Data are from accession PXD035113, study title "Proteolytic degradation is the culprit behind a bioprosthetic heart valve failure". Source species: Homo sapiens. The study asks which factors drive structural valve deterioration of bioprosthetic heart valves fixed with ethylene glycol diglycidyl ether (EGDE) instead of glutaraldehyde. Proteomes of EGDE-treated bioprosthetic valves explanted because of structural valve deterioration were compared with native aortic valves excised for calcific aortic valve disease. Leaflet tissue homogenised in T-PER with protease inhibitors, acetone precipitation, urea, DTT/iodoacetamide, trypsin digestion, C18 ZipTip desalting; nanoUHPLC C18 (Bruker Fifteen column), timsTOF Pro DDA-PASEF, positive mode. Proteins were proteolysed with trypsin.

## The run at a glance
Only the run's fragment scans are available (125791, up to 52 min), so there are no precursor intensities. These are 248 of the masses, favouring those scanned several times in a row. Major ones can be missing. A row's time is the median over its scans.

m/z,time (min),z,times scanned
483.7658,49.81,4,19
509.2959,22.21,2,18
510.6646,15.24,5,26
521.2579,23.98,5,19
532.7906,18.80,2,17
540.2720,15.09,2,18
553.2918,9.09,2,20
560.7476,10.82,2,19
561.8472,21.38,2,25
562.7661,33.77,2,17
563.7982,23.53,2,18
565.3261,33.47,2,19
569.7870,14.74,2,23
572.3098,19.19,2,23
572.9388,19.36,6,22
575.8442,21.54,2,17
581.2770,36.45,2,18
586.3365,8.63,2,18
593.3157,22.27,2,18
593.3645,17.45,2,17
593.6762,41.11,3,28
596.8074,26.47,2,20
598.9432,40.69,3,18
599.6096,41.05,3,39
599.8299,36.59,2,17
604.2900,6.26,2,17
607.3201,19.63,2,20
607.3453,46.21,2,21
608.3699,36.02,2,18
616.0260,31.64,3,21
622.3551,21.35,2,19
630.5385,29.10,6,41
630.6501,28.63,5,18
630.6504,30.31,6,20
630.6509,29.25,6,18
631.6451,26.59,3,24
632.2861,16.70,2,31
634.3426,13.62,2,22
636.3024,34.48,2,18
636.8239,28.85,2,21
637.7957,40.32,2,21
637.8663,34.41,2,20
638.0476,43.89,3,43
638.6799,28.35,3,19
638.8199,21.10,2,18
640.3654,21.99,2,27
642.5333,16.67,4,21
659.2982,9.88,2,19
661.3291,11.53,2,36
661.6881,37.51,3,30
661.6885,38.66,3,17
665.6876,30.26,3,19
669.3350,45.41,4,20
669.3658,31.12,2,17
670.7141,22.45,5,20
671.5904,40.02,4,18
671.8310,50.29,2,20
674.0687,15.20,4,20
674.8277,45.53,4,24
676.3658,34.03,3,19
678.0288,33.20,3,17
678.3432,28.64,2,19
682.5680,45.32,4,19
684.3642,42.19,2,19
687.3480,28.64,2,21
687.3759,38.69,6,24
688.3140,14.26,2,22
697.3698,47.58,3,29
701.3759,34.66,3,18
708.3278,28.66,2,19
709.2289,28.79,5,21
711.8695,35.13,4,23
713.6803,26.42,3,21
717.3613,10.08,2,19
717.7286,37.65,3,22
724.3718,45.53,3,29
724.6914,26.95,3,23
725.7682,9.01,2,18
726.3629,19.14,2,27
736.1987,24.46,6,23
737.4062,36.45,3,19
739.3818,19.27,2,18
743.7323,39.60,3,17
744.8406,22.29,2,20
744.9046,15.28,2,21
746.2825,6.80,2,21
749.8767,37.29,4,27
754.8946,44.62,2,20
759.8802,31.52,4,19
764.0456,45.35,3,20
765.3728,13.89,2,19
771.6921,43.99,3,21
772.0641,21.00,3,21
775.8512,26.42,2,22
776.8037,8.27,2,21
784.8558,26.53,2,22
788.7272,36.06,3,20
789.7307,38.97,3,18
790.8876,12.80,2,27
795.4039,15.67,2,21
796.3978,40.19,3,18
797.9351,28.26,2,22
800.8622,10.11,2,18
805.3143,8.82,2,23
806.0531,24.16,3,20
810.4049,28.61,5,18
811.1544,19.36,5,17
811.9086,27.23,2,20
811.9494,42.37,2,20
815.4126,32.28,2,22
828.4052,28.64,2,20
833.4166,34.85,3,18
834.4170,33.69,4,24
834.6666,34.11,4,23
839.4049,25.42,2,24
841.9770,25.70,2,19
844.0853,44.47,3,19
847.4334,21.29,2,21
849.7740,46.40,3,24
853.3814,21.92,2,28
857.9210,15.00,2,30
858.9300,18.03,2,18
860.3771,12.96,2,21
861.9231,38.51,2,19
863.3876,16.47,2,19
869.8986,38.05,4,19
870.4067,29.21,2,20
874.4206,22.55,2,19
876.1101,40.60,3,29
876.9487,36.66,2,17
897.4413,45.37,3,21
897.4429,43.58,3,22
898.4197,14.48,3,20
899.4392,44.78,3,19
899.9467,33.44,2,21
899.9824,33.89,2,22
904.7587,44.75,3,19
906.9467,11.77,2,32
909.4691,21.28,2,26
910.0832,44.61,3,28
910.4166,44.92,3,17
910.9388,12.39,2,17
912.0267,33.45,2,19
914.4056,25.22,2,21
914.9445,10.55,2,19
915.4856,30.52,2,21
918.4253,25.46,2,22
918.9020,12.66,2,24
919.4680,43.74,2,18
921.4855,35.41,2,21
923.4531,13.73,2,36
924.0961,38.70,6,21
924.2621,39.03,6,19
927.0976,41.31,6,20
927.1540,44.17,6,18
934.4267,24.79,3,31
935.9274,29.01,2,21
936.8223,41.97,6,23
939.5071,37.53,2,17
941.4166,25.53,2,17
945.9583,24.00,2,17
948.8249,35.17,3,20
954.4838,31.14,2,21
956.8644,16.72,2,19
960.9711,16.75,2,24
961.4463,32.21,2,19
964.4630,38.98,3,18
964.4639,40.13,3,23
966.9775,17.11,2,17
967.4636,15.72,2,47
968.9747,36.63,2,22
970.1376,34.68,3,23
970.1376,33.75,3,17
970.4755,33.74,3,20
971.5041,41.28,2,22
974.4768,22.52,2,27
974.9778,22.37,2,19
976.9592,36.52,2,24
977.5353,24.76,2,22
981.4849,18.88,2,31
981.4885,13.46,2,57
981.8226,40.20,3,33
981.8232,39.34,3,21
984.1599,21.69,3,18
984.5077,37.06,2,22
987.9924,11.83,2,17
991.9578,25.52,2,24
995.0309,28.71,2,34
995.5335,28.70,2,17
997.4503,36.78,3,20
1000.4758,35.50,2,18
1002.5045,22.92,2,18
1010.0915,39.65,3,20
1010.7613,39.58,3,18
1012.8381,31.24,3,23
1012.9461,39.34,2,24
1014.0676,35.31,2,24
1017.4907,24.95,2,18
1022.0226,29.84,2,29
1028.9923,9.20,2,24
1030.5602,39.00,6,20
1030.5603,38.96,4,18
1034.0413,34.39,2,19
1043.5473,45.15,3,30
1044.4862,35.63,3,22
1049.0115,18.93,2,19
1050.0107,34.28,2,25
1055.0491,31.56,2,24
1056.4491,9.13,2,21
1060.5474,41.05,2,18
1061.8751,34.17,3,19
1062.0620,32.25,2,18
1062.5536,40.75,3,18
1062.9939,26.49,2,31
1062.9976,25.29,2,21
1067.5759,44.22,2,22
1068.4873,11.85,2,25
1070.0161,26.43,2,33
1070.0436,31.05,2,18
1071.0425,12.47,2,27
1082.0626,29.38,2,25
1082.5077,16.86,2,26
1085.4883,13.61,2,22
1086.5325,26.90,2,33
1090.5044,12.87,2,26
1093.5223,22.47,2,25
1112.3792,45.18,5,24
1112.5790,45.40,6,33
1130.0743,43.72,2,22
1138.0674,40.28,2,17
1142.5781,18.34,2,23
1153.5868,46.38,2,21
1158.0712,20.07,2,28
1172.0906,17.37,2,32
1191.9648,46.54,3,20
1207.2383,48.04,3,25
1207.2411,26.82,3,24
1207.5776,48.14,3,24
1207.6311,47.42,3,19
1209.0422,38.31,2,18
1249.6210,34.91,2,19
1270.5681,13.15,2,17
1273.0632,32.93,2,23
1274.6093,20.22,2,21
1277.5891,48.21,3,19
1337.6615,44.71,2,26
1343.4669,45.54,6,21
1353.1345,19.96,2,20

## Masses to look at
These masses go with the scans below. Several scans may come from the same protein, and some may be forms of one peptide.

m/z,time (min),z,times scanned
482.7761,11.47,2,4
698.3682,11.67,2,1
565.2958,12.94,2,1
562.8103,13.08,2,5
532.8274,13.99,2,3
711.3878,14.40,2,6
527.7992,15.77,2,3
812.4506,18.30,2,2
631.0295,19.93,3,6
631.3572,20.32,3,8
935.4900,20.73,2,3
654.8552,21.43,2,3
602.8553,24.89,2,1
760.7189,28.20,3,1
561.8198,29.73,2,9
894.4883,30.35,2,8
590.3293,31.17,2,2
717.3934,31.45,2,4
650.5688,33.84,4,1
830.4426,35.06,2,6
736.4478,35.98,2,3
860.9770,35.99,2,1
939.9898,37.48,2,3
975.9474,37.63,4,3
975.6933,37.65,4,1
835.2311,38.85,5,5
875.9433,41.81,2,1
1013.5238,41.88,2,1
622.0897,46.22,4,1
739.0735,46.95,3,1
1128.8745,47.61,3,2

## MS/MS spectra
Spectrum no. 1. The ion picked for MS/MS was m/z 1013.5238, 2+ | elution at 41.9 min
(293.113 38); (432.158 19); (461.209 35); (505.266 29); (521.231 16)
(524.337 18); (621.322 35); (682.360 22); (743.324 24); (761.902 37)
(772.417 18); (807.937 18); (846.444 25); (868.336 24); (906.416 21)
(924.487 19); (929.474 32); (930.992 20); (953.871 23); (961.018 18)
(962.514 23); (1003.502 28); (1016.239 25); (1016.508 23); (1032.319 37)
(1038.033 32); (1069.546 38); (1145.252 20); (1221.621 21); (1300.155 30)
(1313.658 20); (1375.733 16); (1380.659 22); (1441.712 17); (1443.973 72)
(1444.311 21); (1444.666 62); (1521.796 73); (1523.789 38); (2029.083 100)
Best match: EYVLPSFEVIVEPTEKF
Match confidence: very low
Close rivals: n/a
Peak labels: 621.322 [y5], 962.514 [y8], 1521.796 [y13], 293.113 [b2], 505.266 [b4], 930.992 [b16^2]

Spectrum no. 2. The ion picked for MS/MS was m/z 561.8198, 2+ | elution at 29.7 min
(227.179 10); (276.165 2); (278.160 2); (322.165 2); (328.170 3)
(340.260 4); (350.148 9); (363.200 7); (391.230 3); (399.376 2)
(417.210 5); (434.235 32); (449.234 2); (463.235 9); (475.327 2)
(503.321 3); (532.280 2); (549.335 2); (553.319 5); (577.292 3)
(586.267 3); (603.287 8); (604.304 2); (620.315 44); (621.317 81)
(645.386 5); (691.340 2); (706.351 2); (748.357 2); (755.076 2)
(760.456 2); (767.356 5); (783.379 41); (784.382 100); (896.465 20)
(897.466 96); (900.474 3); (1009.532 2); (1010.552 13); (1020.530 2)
Best match: LLIYWASTR
Match confidence: high
Close rivals: n/a
Peak labels: 276.165 [y2], 363.200 [y3], 434.235 [y4], 620.315 [y5], 783.379 [y6], 896.465 [y7], 1009.532 [y8], 227.179 [b2], 340.260 [b3], 503.321 [b4], 417.210 [y4-NH3], 603.287 [y5-NH3], 475.327 [a4], 463.235 [IYW internal]

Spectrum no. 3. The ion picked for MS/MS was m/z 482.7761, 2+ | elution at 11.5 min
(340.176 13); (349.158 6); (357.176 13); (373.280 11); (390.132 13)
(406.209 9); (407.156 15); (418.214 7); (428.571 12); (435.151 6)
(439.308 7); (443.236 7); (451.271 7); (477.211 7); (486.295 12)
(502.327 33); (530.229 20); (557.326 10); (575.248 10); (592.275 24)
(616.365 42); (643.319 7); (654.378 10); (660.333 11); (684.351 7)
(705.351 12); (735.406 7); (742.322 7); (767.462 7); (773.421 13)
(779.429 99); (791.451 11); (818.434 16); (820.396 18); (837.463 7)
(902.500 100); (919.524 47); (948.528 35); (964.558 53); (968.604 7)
Best match: M(+15.99)RKC(+57.02)LLK
Match confidence: low
Close rivals: n/a
Peak labels: 373.280 [y3], 592.275 [b4], 705.351 [b5], 818.434 [b6], 575.248 [b4-NH3]

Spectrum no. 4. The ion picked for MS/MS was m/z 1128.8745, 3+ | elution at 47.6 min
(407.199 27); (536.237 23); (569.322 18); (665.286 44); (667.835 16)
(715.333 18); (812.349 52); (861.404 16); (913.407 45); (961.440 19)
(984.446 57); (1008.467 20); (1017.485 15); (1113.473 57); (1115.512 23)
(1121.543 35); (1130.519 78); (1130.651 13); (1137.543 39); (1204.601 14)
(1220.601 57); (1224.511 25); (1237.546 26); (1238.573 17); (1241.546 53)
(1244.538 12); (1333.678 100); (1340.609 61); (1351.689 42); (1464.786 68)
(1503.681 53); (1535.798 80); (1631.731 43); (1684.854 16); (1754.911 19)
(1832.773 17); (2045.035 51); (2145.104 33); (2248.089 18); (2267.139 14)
Best match: FIEDNIEYITIIAFAQYVQEATFEEMEK
Match confidence: high
Close rivals: n/a
Peak labels: 407.199 [y3], 536.237 [y4], 665.286 [y5], 812.349 [y6], 913.407 [y7], 984.446 [y8], 1113.473 [y9], 1241.546 [y10], 1340.609 [y11], 1503.681 [y12], 1631.731 [y13], 1017.485 [y17^2], 2248.089 [y19], 861.404 [b7], 1137.543 [b9], 1238.573 [b10], 1351.689 [b11], 1464.786 [b12], 1535.798 [b13], 2045.035 [b17], 1224.511 [y10-NH3], 1832.773 [y15-NH3], 1008.467 [y17-H2O^2], 715.333 [b6-NH3], 1220.601 [b10-H2O], 1333.678 [b11-H2O]

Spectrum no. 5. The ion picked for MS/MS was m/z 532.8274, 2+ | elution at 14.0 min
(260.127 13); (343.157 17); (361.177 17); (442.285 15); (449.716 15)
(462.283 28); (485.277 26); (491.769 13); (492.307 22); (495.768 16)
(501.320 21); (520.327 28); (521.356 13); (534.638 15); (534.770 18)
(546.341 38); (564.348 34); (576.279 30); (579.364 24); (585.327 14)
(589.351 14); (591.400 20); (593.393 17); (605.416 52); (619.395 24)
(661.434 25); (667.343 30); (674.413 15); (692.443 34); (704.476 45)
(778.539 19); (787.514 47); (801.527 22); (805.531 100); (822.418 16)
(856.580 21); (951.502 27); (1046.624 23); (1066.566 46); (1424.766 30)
Best match: LKHLIVTPSG
Match confidence: low
Close rivals: n/a
Peak labels: 260.127 [y3], 361.177 [y4], 605.416 [b5], 704.476 [b6], 805.531 [b7], 343.157 [y4-H2O], 787.514 [b7-H2O]

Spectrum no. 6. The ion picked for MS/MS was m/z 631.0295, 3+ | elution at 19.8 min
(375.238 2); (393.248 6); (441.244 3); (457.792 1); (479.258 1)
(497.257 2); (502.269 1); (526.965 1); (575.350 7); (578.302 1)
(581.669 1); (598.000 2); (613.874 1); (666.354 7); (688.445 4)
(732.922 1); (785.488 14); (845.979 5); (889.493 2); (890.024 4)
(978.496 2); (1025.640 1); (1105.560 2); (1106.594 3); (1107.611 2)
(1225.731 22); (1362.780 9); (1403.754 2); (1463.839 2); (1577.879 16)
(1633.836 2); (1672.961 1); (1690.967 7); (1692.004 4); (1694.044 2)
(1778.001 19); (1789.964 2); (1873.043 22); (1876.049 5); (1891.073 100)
Best match: LSINTHPSQKPLSITVR
Match confidence: high
Close rivals: n/a
Peak labels: 375.238 [y3], 575.350 [y5], 688.445 [y6], 785.488 [y7], 393.248 [y7^2], 1225.731 [y11], 1362.780 [y12], 1463.839 [y13], 1577.879 [y14], 1690.967 [y15], 845.979 [y15^2], 1778.001 [y16], 889.493 [y16^2], 666.354 [b6], 978.496 [b9], 1106.594 [b10], 1403.754 [b13], 1672.961 [y15-H2O], 1891.073 [parent], 441.244 [PSQK internal]

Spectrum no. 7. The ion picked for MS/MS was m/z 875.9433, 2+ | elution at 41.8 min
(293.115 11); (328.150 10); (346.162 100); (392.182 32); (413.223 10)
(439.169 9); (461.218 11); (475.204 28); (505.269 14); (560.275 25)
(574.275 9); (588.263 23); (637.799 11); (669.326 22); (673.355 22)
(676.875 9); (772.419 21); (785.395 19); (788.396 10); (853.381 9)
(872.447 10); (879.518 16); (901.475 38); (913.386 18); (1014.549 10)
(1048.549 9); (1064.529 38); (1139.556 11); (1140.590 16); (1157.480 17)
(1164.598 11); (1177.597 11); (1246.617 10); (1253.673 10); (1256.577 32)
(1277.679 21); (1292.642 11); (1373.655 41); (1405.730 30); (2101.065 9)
Best match: EYVLPSFEVIVEPTE
Match confidence: high
Close rivals: n/a
Peak labels: 346.162 [y3], 475.204 [y4], 574.275 [y5], 1246.617 [y11], 293.115 [b2], 392.182 [b3], 505.269 [b4], 1064.529 [b9], 1177.597 [b10], 1405.730 [b12], 328.150 [y3-H2O], 560.275 [PSFEV internal], 673.355 [PSFEVI internal]

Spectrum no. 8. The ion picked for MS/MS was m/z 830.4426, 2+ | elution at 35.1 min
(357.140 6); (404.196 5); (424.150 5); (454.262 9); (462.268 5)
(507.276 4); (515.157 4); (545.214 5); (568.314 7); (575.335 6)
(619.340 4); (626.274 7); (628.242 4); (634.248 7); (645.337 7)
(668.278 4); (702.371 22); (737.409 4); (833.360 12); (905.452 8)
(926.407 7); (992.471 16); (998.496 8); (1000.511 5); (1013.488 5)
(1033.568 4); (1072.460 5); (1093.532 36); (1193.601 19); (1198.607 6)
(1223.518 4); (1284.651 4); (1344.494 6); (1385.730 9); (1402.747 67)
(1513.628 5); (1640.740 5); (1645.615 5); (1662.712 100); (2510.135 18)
Best match: SGIPIVTSPYQIHFT
Match confidence: fairly high
Close rivals: n/a
Peak labels: 404.196 [y3], 645.337 [y5], 905.452 [y7], 992.471 [y8], 1093.532 [y9], 1402.747 [y12], 1385.730 [y12-NH3], 737.409 [b8-H2O]

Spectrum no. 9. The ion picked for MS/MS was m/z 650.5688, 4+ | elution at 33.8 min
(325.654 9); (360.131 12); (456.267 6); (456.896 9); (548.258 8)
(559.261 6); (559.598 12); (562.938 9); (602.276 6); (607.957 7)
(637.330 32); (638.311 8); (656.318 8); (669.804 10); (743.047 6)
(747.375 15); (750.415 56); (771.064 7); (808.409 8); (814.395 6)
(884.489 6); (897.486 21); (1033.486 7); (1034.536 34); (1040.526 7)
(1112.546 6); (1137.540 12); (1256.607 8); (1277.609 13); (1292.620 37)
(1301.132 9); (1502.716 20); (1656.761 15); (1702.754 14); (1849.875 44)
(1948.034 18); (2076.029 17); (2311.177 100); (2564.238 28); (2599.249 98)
Best match: C(+57.02)QAYESNRESLLNHFLYEVAR
Match confidence: fairly high
Close rivals: n/a
Peak labels: 637.330 [y5], 750.415 [y6], 897.486 [y7], 1034.536 [y8], 1948.034 [y16], 747.375 [y18^3], 2311.177 [y19], 771.064 [y19^3], 360.131 [b3], 669.804 [b11^2], 1702.754 [b14], 2599.249 [parent]

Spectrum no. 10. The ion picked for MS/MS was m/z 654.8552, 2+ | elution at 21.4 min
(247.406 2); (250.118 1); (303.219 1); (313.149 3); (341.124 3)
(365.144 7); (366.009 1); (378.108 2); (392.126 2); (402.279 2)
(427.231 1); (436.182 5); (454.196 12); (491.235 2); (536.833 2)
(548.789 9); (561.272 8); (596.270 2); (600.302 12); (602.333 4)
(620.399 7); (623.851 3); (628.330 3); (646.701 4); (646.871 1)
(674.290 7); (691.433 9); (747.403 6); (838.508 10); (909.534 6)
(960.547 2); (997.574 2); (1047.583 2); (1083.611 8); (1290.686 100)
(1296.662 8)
Best match: QPSSAFAAFVKR
Match confidence: high
Close rivals: n/a
Peak labels: 303.219 [y2], 402.279 [y3], 620.399 [y5], 691.433 [y6], 838.508 [y7], 909.534 [y8], 1083.611 [y10], 313.149 [b3], 454.196 [b5-NH3], 561.272 [PSSAFA internal]

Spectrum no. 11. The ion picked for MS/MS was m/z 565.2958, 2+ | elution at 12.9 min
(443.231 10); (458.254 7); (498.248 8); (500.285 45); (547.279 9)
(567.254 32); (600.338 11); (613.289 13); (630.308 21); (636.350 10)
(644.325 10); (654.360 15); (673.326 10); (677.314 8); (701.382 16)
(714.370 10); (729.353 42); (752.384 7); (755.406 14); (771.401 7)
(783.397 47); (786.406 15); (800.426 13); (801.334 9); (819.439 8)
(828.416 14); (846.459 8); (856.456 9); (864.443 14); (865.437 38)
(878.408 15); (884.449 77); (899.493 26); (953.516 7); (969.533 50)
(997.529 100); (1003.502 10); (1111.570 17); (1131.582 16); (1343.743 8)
Best match: TELRPGETLN
Match confidence: high
Close rivals: n/a
Peak labels: 630.308 [y6], 786.406 [y7], 899.493 [y8], 500.285 [b4], 654.360 [b6], 783.397 [b7], 884.449 [b8], 997.529 [b9], 613.289 [y6-NH3], 636.350 [b6-H2O], 755.406 [a7], 856.456 [a8], 969.533 [a9]

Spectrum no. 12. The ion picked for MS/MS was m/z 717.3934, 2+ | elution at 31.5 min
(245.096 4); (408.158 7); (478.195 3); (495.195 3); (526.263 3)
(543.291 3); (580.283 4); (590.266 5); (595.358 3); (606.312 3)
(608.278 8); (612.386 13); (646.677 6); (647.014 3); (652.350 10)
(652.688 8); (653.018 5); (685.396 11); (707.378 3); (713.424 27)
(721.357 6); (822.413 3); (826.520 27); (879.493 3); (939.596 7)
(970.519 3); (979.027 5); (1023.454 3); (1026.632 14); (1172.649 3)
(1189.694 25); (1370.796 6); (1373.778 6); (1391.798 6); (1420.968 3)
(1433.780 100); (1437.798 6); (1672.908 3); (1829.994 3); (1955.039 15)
Best match: PM(+15.99)YSIITPNILR
Match confidence: low
Close rivals: P(+15.99)MYSIITPNILR (low)
Peak labels, assuming the first: 612.386 [y5], 713.424 [y6], 826.520 [y7], 939.596 [y8], 1026.632 [y9], 1189.694 [y10], 595.358 [y10^2], 245.096 [b2], 408.158 [b3], 495.195 [b4], 608.278 [b5], 721.357 [b6], 822.413 [b7], 1172.649 [y10-NH3], 590.266 [b5-H2O], 580.283 [a5], 685.396 [parent-CH4SO^2], 1433.780 [parent]

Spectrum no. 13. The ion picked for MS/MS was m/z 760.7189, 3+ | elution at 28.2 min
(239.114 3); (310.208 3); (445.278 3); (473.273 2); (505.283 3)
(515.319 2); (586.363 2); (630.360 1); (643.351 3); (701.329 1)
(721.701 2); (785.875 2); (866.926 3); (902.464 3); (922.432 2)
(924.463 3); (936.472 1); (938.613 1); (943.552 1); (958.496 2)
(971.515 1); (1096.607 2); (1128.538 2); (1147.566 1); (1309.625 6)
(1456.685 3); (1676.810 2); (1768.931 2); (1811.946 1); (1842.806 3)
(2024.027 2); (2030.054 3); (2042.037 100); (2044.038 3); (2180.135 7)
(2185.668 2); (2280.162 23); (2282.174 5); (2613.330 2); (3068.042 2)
Best match: THPVLYLFYEDMKENPKR
Match confidence: fairly high
Close rivals: n/a
Peak labels: 643.351 [y5], 1309.625 [y10], 1456.685 [y11], 866.926 [y13^2], 2042.037 [y16], 239.114 [b2], 1128.538 [y9-H2O], 2024.027 [y16-H2O], 473.273 [PVLY internal], 586.363 [PVLYL internal]

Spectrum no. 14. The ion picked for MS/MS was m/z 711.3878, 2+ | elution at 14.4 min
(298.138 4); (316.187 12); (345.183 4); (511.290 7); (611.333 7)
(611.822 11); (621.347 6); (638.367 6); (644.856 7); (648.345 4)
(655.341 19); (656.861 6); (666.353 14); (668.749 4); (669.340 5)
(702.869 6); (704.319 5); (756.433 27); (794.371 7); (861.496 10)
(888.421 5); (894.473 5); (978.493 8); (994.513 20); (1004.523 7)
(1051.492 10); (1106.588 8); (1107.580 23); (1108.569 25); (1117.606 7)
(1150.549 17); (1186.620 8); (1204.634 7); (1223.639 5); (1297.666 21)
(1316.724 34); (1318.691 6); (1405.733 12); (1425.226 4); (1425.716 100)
Against scan 6, this peptide measures about 469.31 Da lighter. The peaks in common include scan 6's b6, b9 and b10. Moved by the same mass, divided by the ion's charge: scan 6's y7 to 316.187 (y3 here), y14 to 1108.569 (y10 here), y15^2 to 611.333 (y11^2 here).
Best match: LSINTHPSQKPLS
Match confidence: high
Close rivals: n/a
Peak labels: 316.187 [y3], 1108.569 [y10], 611.333 [y11^2], 666.353 [b6], 978.493 [b9], 1106.588 [b10], 1316.724 [b12], 1204.634 [y11-NH3], 511.290 [b5-H2O], 648.345 [b6-H2O], 1186.620 [b11-NH3], 702.869 [parent-NH3^2]

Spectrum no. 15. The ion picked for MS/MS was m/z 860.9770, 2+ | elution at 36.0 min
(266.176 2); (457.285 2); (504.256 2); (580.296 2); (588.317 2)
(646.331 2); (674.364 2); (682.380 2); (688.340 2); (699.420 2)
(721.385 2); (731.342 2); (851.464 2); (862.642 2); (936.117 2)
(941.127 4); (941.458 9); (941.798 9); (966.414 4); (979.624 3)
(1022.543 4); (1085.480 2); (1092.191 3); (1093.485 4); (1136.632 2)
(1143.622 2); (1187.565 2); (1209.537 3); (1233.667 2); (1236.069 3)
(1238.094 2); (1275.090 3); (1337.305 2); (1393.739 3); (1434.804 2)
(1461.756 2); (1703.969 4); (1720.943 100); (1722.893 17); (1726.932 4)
Best match: SKLQEIYQELTQLK
Match confidence: low
Close rivals: n/a
Peak labels: 1022.543 [y8], 457.285 [b4], 1461.756 [b12], 682.380 [b6-NH3], 1720.943 [parent]

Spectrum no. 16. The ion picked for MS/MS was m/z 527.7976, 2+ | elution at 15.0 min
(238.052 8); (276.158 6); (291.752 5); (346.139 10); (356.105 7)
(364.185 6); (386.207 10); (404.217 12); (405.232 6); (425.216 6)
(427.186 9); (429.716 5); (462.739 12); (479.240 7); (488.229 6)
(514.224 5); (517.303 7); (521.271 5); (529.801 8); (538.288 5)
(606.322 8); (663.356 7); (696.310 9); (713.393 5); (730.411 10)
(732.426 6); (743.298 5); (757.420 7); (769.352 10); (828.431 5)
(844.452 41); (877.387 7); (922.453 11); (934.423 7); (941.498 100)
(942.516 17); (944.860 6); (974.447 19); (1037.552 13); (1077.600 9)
Best match: LPNNVLQEK
Match confidence: high
Close rivals: n/a
Peak labels: 276.158 [y2], 404.217 [y3], 517.303 [y4], 730.411 [y6], 844.452 [y7], 941.498 [y8], 538.288 [b5], 386.207 [y3-H2O], 713.393 [y6-NH3], 462.739 [y8-NH3^2], 521.271 [b5-NH3], 425.216 [PNNV internal]

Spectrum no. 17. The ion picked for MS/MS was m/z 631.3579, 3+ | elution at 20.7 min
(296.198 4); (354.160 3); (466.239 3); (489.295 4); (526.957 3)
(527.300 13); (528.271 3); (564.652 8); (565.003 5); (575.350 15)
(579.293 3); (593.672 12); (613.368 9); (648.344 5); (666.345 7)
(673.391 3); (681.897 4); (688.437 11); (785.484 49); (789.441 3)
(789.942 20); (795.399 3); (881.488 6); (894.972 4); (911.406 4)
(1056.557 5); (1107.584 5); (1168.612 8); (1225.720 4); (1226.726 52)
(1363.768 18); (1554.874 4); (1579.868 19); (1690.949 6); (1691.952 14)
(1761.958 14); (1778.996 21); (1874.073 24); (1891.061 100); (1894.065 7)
Against scan 6, this peptide measures about 0.99 Da heavier. Recurring here: that scan's y5, y6, y7 and y11. Shifted by that mass: that scan's b10 to 1107.584, y15 to 1691.952, y16 to 1778.996.
Best match: LSIN(+0.98)THPSQKPLSITVR
Match confidence: fairly high
Close rivals: LSINTHPSQ(+0.98)KPLSITVR (very low)
Peak labels, assuming the first: 575.350 [y5], 688.437 [y6], 785.484 [y7], 1225.720 [y11], 613.368 [y11^2], 681.897 [y12^2], 789.942 [y14^2], 526.957 [y14^3], 1691.952 [y15], 564.652 [y15^3], 1778.996 [y16], 1107.584 [b10], 673.391 [y12-NH3^2], 1761.958 [y16-NH3], 881.488 [y16-NH3^2], 296.198 [b3-H2O]

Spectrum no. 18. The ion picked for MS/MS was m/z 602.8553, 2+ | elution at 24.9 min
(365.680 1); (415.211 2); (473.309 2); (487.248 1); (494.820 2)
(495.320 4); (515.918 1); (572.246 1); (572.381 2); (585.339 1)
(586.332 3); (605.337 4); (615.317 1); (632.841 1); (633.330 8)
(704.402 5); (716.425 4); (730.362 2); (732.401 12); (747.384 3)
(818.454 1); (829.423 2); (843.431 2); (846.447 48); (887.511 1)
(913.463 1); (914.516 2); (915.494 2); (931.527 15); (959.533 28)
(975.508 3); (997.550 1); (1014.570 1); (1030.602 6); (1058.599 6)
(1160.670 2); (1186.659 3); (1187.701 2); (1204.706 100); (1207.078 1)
Best match: TDRFLVNLVK
Match confidence: high
Close rivals: n/a
Peak labels: 473.309 [y4], 572.381 [y5], 494.820 [y8^2], 633.330 [b5], 732.401 [b6], 846.447 [b7], 959.533 [b8], 1058.599 [b9], 829.423 [b7-NH3], 415.211 [b7-NH3^2], 605.337 [a5], 818.454 [a7], 1030.602 [a9], 1204.706 [parent]

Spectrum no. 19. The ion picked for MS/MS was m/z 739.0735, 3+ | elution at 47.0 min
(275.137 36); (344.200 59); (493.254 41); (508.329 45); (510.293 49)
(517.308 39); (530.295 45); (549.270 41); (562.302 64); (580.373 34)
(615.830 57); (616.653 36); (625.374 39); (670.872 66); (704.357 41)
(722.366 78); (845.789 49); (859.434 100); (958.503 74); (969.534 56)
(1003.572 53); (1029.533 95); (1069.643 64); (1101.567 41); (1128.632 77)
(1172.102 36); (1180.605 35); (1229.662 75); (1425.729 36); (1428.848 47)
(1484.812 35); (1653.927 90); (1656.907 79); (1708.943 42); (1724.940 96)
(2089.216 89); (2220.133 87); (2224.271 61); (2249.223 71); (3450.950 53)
Best match: PFVFAPTLLTVAVHFEEVAK
Match confidence: fairly high
Close rivals: n/a
Peak labels: 722.366 [y6], 859.434 [y7], 958.503 [y8], 1029.533 [y9], 1229.662 [y11], 1653.927 [y15], 1724.940 [y16], 344.200 [b3], 562.302 [b5], 704.357 [y6-H2O]

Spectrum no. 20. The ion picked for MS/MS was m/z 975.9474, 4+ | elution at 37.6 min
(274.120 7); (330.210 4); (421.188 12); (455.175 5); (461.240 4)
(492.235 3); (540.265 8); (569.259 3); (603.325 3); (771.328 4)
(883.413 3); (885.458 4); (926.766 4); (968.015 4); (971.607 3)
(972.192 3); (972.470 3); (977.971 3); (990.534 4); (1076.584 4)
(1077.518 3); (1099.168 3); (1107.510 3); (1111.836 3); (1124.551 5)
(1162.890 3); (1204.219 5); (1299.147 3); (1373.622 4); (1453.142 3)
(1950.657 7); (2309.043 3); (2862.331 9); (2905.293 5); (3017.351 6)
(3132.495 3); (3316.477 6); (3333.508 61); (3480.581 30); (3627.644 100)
Best match: LC(+57.02)FFPFVEN(+0.98)GHSESSGQTHLEGDTVQIIC(+57.02)NTGYR
Match confidence: low
Close rivals: n/a
Peak labels: 883.413 [y7], 1124.551 [y9], 1373.622 [y25^2], 3333.508 [y30], 1111.836 [y30^3], 3480.581 [y31], 3627.644 [y32], 274.120 [b2], 421.188 [b3], 2905.293 [b26], 1453.142 [b26^2], 1107.510 [y9-NH3], 3316.477 [y30-NH3], 455.175 [C(+57.02)FF internal]

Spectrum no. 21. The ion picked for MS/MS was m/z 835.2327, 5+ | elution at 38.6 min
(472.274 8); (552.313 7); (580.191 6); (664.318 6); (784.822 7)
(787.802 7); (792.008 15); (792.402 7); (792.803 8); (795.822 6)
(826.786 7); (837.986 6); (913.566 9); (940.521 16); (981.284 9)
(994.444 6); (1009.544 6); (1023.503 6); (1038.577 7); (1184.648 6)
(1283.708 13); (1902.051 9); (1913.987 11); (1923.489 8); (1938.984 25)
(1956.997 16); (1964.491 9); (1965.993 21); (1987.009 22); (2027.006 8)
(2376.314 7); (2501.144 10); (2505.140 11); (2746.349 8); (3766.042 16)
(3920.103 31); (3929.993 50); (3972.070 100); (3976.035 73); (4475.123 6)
Best match: no peptide assigned

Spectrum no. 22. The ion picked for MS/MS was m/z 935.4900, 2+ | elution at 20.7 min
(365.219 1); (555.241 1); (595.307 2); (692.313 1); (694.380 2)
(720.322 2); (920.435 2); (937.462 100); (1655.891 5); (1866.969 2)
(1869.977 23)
Best match: TLPEC(+57.02)SKLPNNVLQEK
Match confidence: low
Close rivals: n/a
Peak labels: 1869.977 [parent]

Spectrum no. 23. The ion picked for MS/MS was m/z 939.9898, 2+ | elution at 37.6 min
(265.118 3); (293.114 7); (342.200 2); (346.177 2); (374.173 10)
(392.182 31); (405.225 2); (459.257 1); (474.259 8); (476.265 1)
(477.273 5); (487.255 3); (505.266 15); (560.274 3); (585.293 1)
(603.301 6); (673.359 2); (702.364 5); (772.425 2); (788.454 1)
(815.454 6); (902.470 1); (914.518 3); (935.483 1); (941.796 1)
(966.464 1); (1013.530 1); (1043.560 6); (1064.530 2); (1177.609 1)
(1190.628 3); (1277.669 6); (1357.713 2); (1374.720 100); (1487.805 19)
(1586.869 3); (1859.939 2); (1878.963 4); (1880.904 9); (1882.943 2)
Against scan 7, this peptide measures about 128.09 Da heavier. Shared peaks include scan 7's b2, b3, b4, b9 and b10. Moved by the same mass: scan 7's y3 to 474.259 (y4 here), y4 to 603.301 (y5 here), y5 to 702.364 (y6 here), y11 to 1374.720 (y12 here).
Best match: EYVLPSFEVIVEPTEK
Match confidence: high
Close rivals: n/a
Peak labels: 474.259 [y4], 603.301 [y5], 702.364 [y6], 815.454 [y7], 914.518 [y8], 1043.560 [y9], 1190.628 [y10], 1277.669 [y11], 1374.720 [y12], 1487.805 [y13], 1586.869 [y14], 293.114 [b2], 392.182 [b3], 505.266 [b4], 1064.530 [b9], 1177.609 [b10], 585.293 [y5-H2O], 1357.713 [y12-NH3], 374.173 [b3-H2O], 487.255 [b4-H2O], 265.118 [a2], 477.273 [a4], 342.200 [EVI internal], 560.274 [PSFEV internal], 673.359 [PSFEVI internal]

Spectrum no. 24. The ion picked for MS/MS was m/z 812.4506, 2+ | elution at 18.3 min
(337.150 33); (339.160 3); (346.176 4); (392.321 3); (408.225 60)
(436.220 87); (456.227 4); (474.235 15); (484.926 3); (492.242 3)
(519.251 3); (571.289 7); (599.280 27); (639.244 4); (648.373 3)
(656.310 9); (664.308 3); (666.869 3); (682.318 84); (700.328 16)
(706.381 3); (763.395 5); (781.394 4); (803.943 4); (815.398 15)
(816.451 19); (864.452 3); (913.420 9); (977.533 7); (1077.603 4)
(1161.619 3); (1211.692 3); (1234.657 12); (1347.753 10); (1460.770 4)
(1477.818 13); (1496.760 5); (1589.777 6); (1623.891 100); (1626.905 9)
Best match: YLLSAVLTGHRHEK
Match confidence: fairly high
Close rivals: n/a
Peak labels: 706.381 [y5], 763.395 [y6], 864.452 [y7], 977.533 [y8], 1234.657 [y11], 1347.753 [y12], 1211.692 [b11], 1477.818 [b13], 1460.770 [b13-NH3], 803.943 [parent-NH3^2]

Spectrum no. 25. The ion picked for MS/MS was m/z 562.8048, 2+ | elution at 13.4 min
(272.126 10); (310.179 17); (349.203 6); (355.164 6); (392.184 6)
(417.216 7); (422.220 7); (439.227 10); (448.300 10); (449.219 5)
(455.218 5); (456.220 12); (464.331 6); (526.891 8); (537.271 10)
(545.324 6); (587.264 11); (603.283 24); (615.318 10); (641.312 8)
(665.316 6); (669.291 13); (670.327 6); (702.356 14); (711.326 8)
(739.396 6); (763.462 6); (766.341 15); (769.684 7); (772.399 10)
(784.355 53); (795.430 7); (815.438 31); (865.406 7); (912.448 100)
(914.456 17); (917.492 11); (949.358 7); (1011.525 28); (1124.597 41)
Best match: LVKDMVEYK
Match confidence: high
Close rivals: n/a
Peak labels: 310.179 [y2], 439.227 [y3], 784.355 [y6], 912.448 [y7], 1011.525 [y8], 815.438 [b7], 766.341 [y6-H2O], 392.184 [VEY internal]

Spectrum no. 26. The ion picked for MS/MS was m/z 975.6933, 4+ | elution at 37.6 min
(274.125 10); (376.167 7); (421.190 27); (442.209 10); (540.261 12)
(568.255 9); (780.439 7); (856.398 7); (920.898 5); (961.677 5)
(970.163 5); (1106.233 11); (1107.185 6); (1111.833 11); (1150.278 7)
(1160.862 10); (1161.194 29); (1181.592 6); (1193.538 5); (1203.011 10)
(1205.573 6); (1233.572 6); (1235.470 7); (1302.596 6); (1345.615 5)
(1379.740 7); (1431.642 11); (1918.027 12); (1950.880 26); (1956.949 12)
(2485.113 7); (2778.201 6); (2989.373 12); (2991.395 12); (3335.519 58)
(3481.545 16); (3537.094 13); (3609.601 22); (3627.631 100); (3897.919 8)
Best match: LC(+57.02)FFPFVENGHSESSGQTHLEGDTVQIIC(+57.02)NTGYR
Match confidence: low
Close rivals: n/a
Peak labels: 442.209 [y7^2], 2989.373 [y27], 274.125 [b2], 421.190 [b3], 568.255 [b4], 3609.601 [y32-NH3], 1193.538 [b10-H2O], 540.261 [a4]

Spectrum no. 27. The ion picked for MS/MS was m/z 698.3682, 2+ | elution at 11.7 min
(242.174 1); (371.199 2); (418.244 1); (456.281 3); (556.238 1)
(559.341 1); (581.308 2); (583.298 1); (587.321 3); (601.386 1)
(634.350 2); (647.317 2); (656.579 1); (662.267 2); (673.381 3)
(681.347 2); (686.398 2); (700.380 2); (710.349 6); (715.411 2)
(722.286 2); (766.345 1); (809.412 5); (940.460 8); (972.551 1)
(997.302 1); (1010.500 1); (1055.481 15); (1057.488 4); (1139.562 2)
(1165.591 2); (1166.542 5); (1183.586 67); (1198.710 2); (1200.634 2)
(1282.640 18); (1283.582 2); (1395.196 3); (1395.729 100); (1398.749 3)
Relative to scan 25, this peptide measures about 271.13 Da heavier. Shifted by that mass: that scan's y2 to 581.308 (y4 here), y3 to 710.349 (y5 here), y6 to 1055.481 (y8 here), y7 to 1183.586 (y9 here), y8 to 1282.640 (y10 here).
Best match: LVKDMVEYKDR
Match confidence: high
Close rivals: n/a
Peak labels: 418.244 [y3], 581.308 [y4], 710.349 [y5], 809.412 [y6], 940.460 [y7], 1055.481 [y8], 1183.586 [y9], 1282.640 [y10], 456.281 [b4], 587.321 [b5], 686.398 [b6], 1166.542 [y9-NH3], 583.298 [y9-H2O^2], 1395.729 [parent]

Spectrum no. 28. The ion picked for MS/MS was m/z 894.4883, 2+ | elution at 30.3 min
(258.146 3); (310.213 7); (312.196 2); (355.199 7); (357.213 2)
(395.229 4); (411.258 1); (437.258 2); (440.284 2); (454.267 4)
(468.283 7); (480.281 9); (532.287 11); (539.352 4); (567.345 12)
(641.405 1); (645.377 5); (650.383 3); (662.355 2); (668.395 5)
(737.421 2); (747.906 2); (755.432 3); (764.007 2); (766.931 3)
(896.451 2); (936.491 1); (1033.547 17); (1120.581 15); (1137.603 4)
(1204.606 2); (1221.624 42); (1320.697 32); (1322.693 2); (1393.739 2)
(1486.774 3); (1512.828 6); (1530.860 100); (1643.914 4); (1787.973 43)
Relative to scan 8, the neutral mass is about 128.09 Da heavier. Moved by the same mass: scan 8's y3 to 532.287 (y4 here), y7 to 1033.547 (y8 here), y8 to 1120.581 (y9 here), y9 to 1221.624 (y10 here).
Best match: SGIPIVTSPYQIHFTK
Match confidence: high
Close rivals: n/a
Peak labels: 395.229 [y3], 532.287 [y4], 645.377 [y5], 936.491 [y7], 1033.547 [y8], 1120.581 [y9], 1221.624 [y10], 1320.697 [y11], 1643.914 [y14], 258.146 [b3], 355.199 [b4], 468.283 [b5], 567.345 [b6], 668.395 [b7], 755.432 [b8], 1393.739 [b13], 1204.606 [y10-NH3], 1512.828 [y13-H2O], 650.383 [b7-H2O], 737.421 [b8-H2O], 440.284 [a5], 539.352 [a6], 1787.973 [parent], 310.213 [PIV internal], 411.258 [PIVT internal]

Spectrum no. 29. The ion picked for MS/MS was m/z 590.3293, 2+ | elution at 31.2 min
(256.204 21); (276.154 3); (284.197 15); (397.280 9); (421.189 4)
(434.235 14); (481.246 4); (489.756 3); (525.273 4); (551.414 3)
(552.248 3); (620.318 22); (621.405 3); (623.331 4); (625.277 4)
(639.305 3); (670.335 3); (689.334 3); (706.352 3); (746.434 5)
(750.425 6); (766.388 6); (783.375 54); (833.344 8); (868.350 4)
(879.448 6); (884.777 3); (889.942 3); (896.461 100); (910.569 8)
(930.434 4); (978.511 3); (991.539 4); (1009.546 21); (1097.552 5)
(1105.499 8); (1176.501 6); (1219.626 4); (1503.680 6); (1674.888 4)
Relative to scan 2, the neutral mass is about 57.02 Da heavier. Shared peaks include scan 2's y4, y5, y6, y7 and y8. Shifted by that mass: that scan's b2 to 284.197, b3 to 397.280.
Best match: (+57.02)-LLIYWASTR
Match confidence: fairly high
Close rivals: n/a
Peak labels: 434.235 [y4], 620.318 [y5], 783.375 [y6], 896.461 [y7], 1009.546 [y8], 284.197 [b2], 397.280 [b3], 991.539 [y8-H2O], 256.204 [a2], 421.189 [YWA internal]

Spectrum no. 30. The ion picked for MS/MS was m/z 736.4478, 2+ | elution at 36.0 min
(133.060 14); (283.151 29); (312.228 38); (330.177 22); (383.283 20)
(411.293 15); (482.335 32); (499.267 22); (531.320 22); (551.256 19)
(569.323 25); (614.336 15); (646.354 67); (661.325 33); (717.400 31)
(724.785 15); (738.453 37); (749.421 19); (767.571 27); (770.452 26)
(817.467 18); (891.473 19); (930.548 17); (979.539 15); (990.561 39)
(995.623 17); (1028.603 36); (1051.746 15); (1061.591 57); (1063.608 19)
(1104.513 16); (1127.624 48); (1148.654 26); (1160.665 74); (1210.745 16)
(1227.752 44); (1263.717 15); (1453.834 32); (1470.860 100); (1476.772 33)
Best match: VVLVAVDKGVFVLN
Match confidence: medium
Close rivals: n/a
Peak labels: 133.060 [y1], 990.561 [y9], 1061.591 [y10], 1160.665 [y11], 312.228 [b3], 411.293 [b4], 482.335 [b5]

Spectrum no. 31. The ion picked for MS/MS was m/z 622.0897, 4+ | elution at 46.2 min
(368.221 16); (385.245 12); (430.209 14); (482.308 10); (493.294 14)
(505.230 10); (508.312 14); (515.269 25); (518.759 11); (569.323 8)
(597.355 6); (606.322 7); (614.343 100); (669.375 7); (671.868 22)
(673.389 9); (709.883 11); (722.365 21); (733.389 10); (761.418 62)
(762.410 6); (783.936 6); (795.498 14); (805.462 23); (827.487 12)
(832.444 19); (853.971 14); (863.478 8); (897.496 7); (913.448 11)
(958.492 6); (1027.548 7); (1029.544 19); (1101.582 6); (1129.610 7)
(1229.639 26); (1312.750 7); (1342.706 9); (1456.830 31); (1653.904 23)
Compared with scan 19, the neutral mass is about 270.13 Da heavier. Recurring here: that scan's y6, y8, y9, y11 and y15. Moved by the same mass: that scan's b3 to 614.343 (b5 here), b5 to 832.444 (b7 here).
Best match: RNPFVFAPTLLTVAVHFEEVAK
Match confidence: fairly high
Close rivals: n/a
Peak labels: 722.365 [y6], 430.209 [y7^2], 958.492 [y8], 1029.544 [y9], 1229.639 [y11], 1342.706 [y12], 671.868 [y12^2], 1653.904 [y15], 515.269 [b4], 614.343 [b5], 761.418 [b6], 832.444 [b7], 1456.830 [b13], 606.322 [y11-H2O^2], 853.971 [y16-H2O^2], 805.462 [b15-NH3^2], 385.245 [LTVA internal], 505.230 [FEEV internal]

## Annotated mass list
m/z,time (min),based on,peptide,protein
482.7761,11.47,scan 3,M(+15.99)RKC(+57.02)LLK (uncertain),-
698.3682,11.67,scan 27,LVKDMVEYKDR,AFM
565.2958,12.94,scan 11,TELRPGETLN,C3
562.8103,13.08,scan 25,LVKDMVEYK,AFM
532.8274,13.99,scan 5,LKHLIVTPSG (uncertain),"C3, if the peptide is right"
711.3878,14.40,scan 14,LSINTHPSQKPLS,C3
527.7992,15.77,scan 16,LPNNVLQEK,AFM
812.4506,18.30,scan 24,YLLSAVLTGHRHEK,EMILIN1
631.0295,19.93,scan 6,LSINTHPSQKPLSITVR,C3
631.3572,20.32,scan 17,LSIN(+0.98)THPSQKPLSITVR (site uncertain),C3
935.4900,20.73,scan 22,TLPEC(+57.02)SKLPNNVLQEK (uncertain),"AFM, if the peptide is right"
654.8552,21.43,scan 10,QPSSAFAAFVKR,C3
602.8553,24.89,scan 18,TDRFLVNLVK,AFM
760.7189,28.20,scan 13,THPVLYLFYEDMKENPKR,SULT1A1 (or a close relative)
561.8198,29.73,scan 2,LLIYWASTR,IGKV4-1
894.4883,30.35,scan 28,SGIPIVTSPYQIHFTK,C3
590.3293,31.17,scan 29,(+57.02)-LLIYWASTR,IGKV4-1
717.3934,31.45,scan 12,PM(+15.99)YSIITPNILR (site uncertain),C3
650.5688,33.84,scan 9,C(+57.02)QAYESNRESLLNHFLYEVAR,AFM
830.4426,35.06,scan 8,SGIPIVTSPYQIHFT,C3
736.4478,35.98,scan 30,VVLVAVDKGVFVLN (uncertain),"C3, if the peptide is right"
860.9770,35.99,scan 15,SKLQEIYQELTQLK (uncertain),"CLEC4M (or a close relative), if the peptide is right"
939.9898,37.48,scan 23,EYVLPSFEVIVEPTEK,C3
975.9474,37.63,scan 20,LC(+57.02)FFPFVEN(+0.98)GHSESSGQTHLEGDTVQIIC(+57.02)NTGYR (uncertain),"CFHR1 (or a close relative), if the peptide is right"
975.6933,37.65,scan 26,LC(+57.02)FFPFVENGHSESSGQTHLEGDTVQIIC(+57.02)NTGYR (uncertain),"CFHR1 (or a close relative), if the peptide is right"
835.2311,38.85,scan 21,unlabelled,-
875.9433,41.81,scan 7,EYVLPSFEVIVEPTE,C3
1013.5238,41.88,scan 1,EYVLPSFEVIVEPTEKF (only a guess),"C3, if the peptide is right"
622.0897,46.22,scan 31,RNPFVFAPTLLTVAVHFEEVAK,AFM
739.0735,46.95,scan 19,PFVFAPTLLTVAVHFEEVAK,AFM
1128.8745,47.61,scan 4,FIEDNIEYITIIAFAQYVQEATFEEMEK,AFM

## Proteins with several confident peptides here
- Scans 4, 9, 16, 18, 19, 25, 27 and 31: 8 peptides of Afamin (AFM, P43652). These scans cover residues 38-76, 89-97, 148-190 and 547-556 of its 599 residues. Scan 22 may belong here too.
- Scans 6, 7, 8, 10, 11, 12, 14, 17, 23 and 28: 9 peptides of Complement C3 (C3, P01024). These scans cover residues 24-35, 226-241, 344-359, 409-425, 463-472 and 1061-1072 of its 1663 residues. Scans 1, 5 and 30 may belong here too.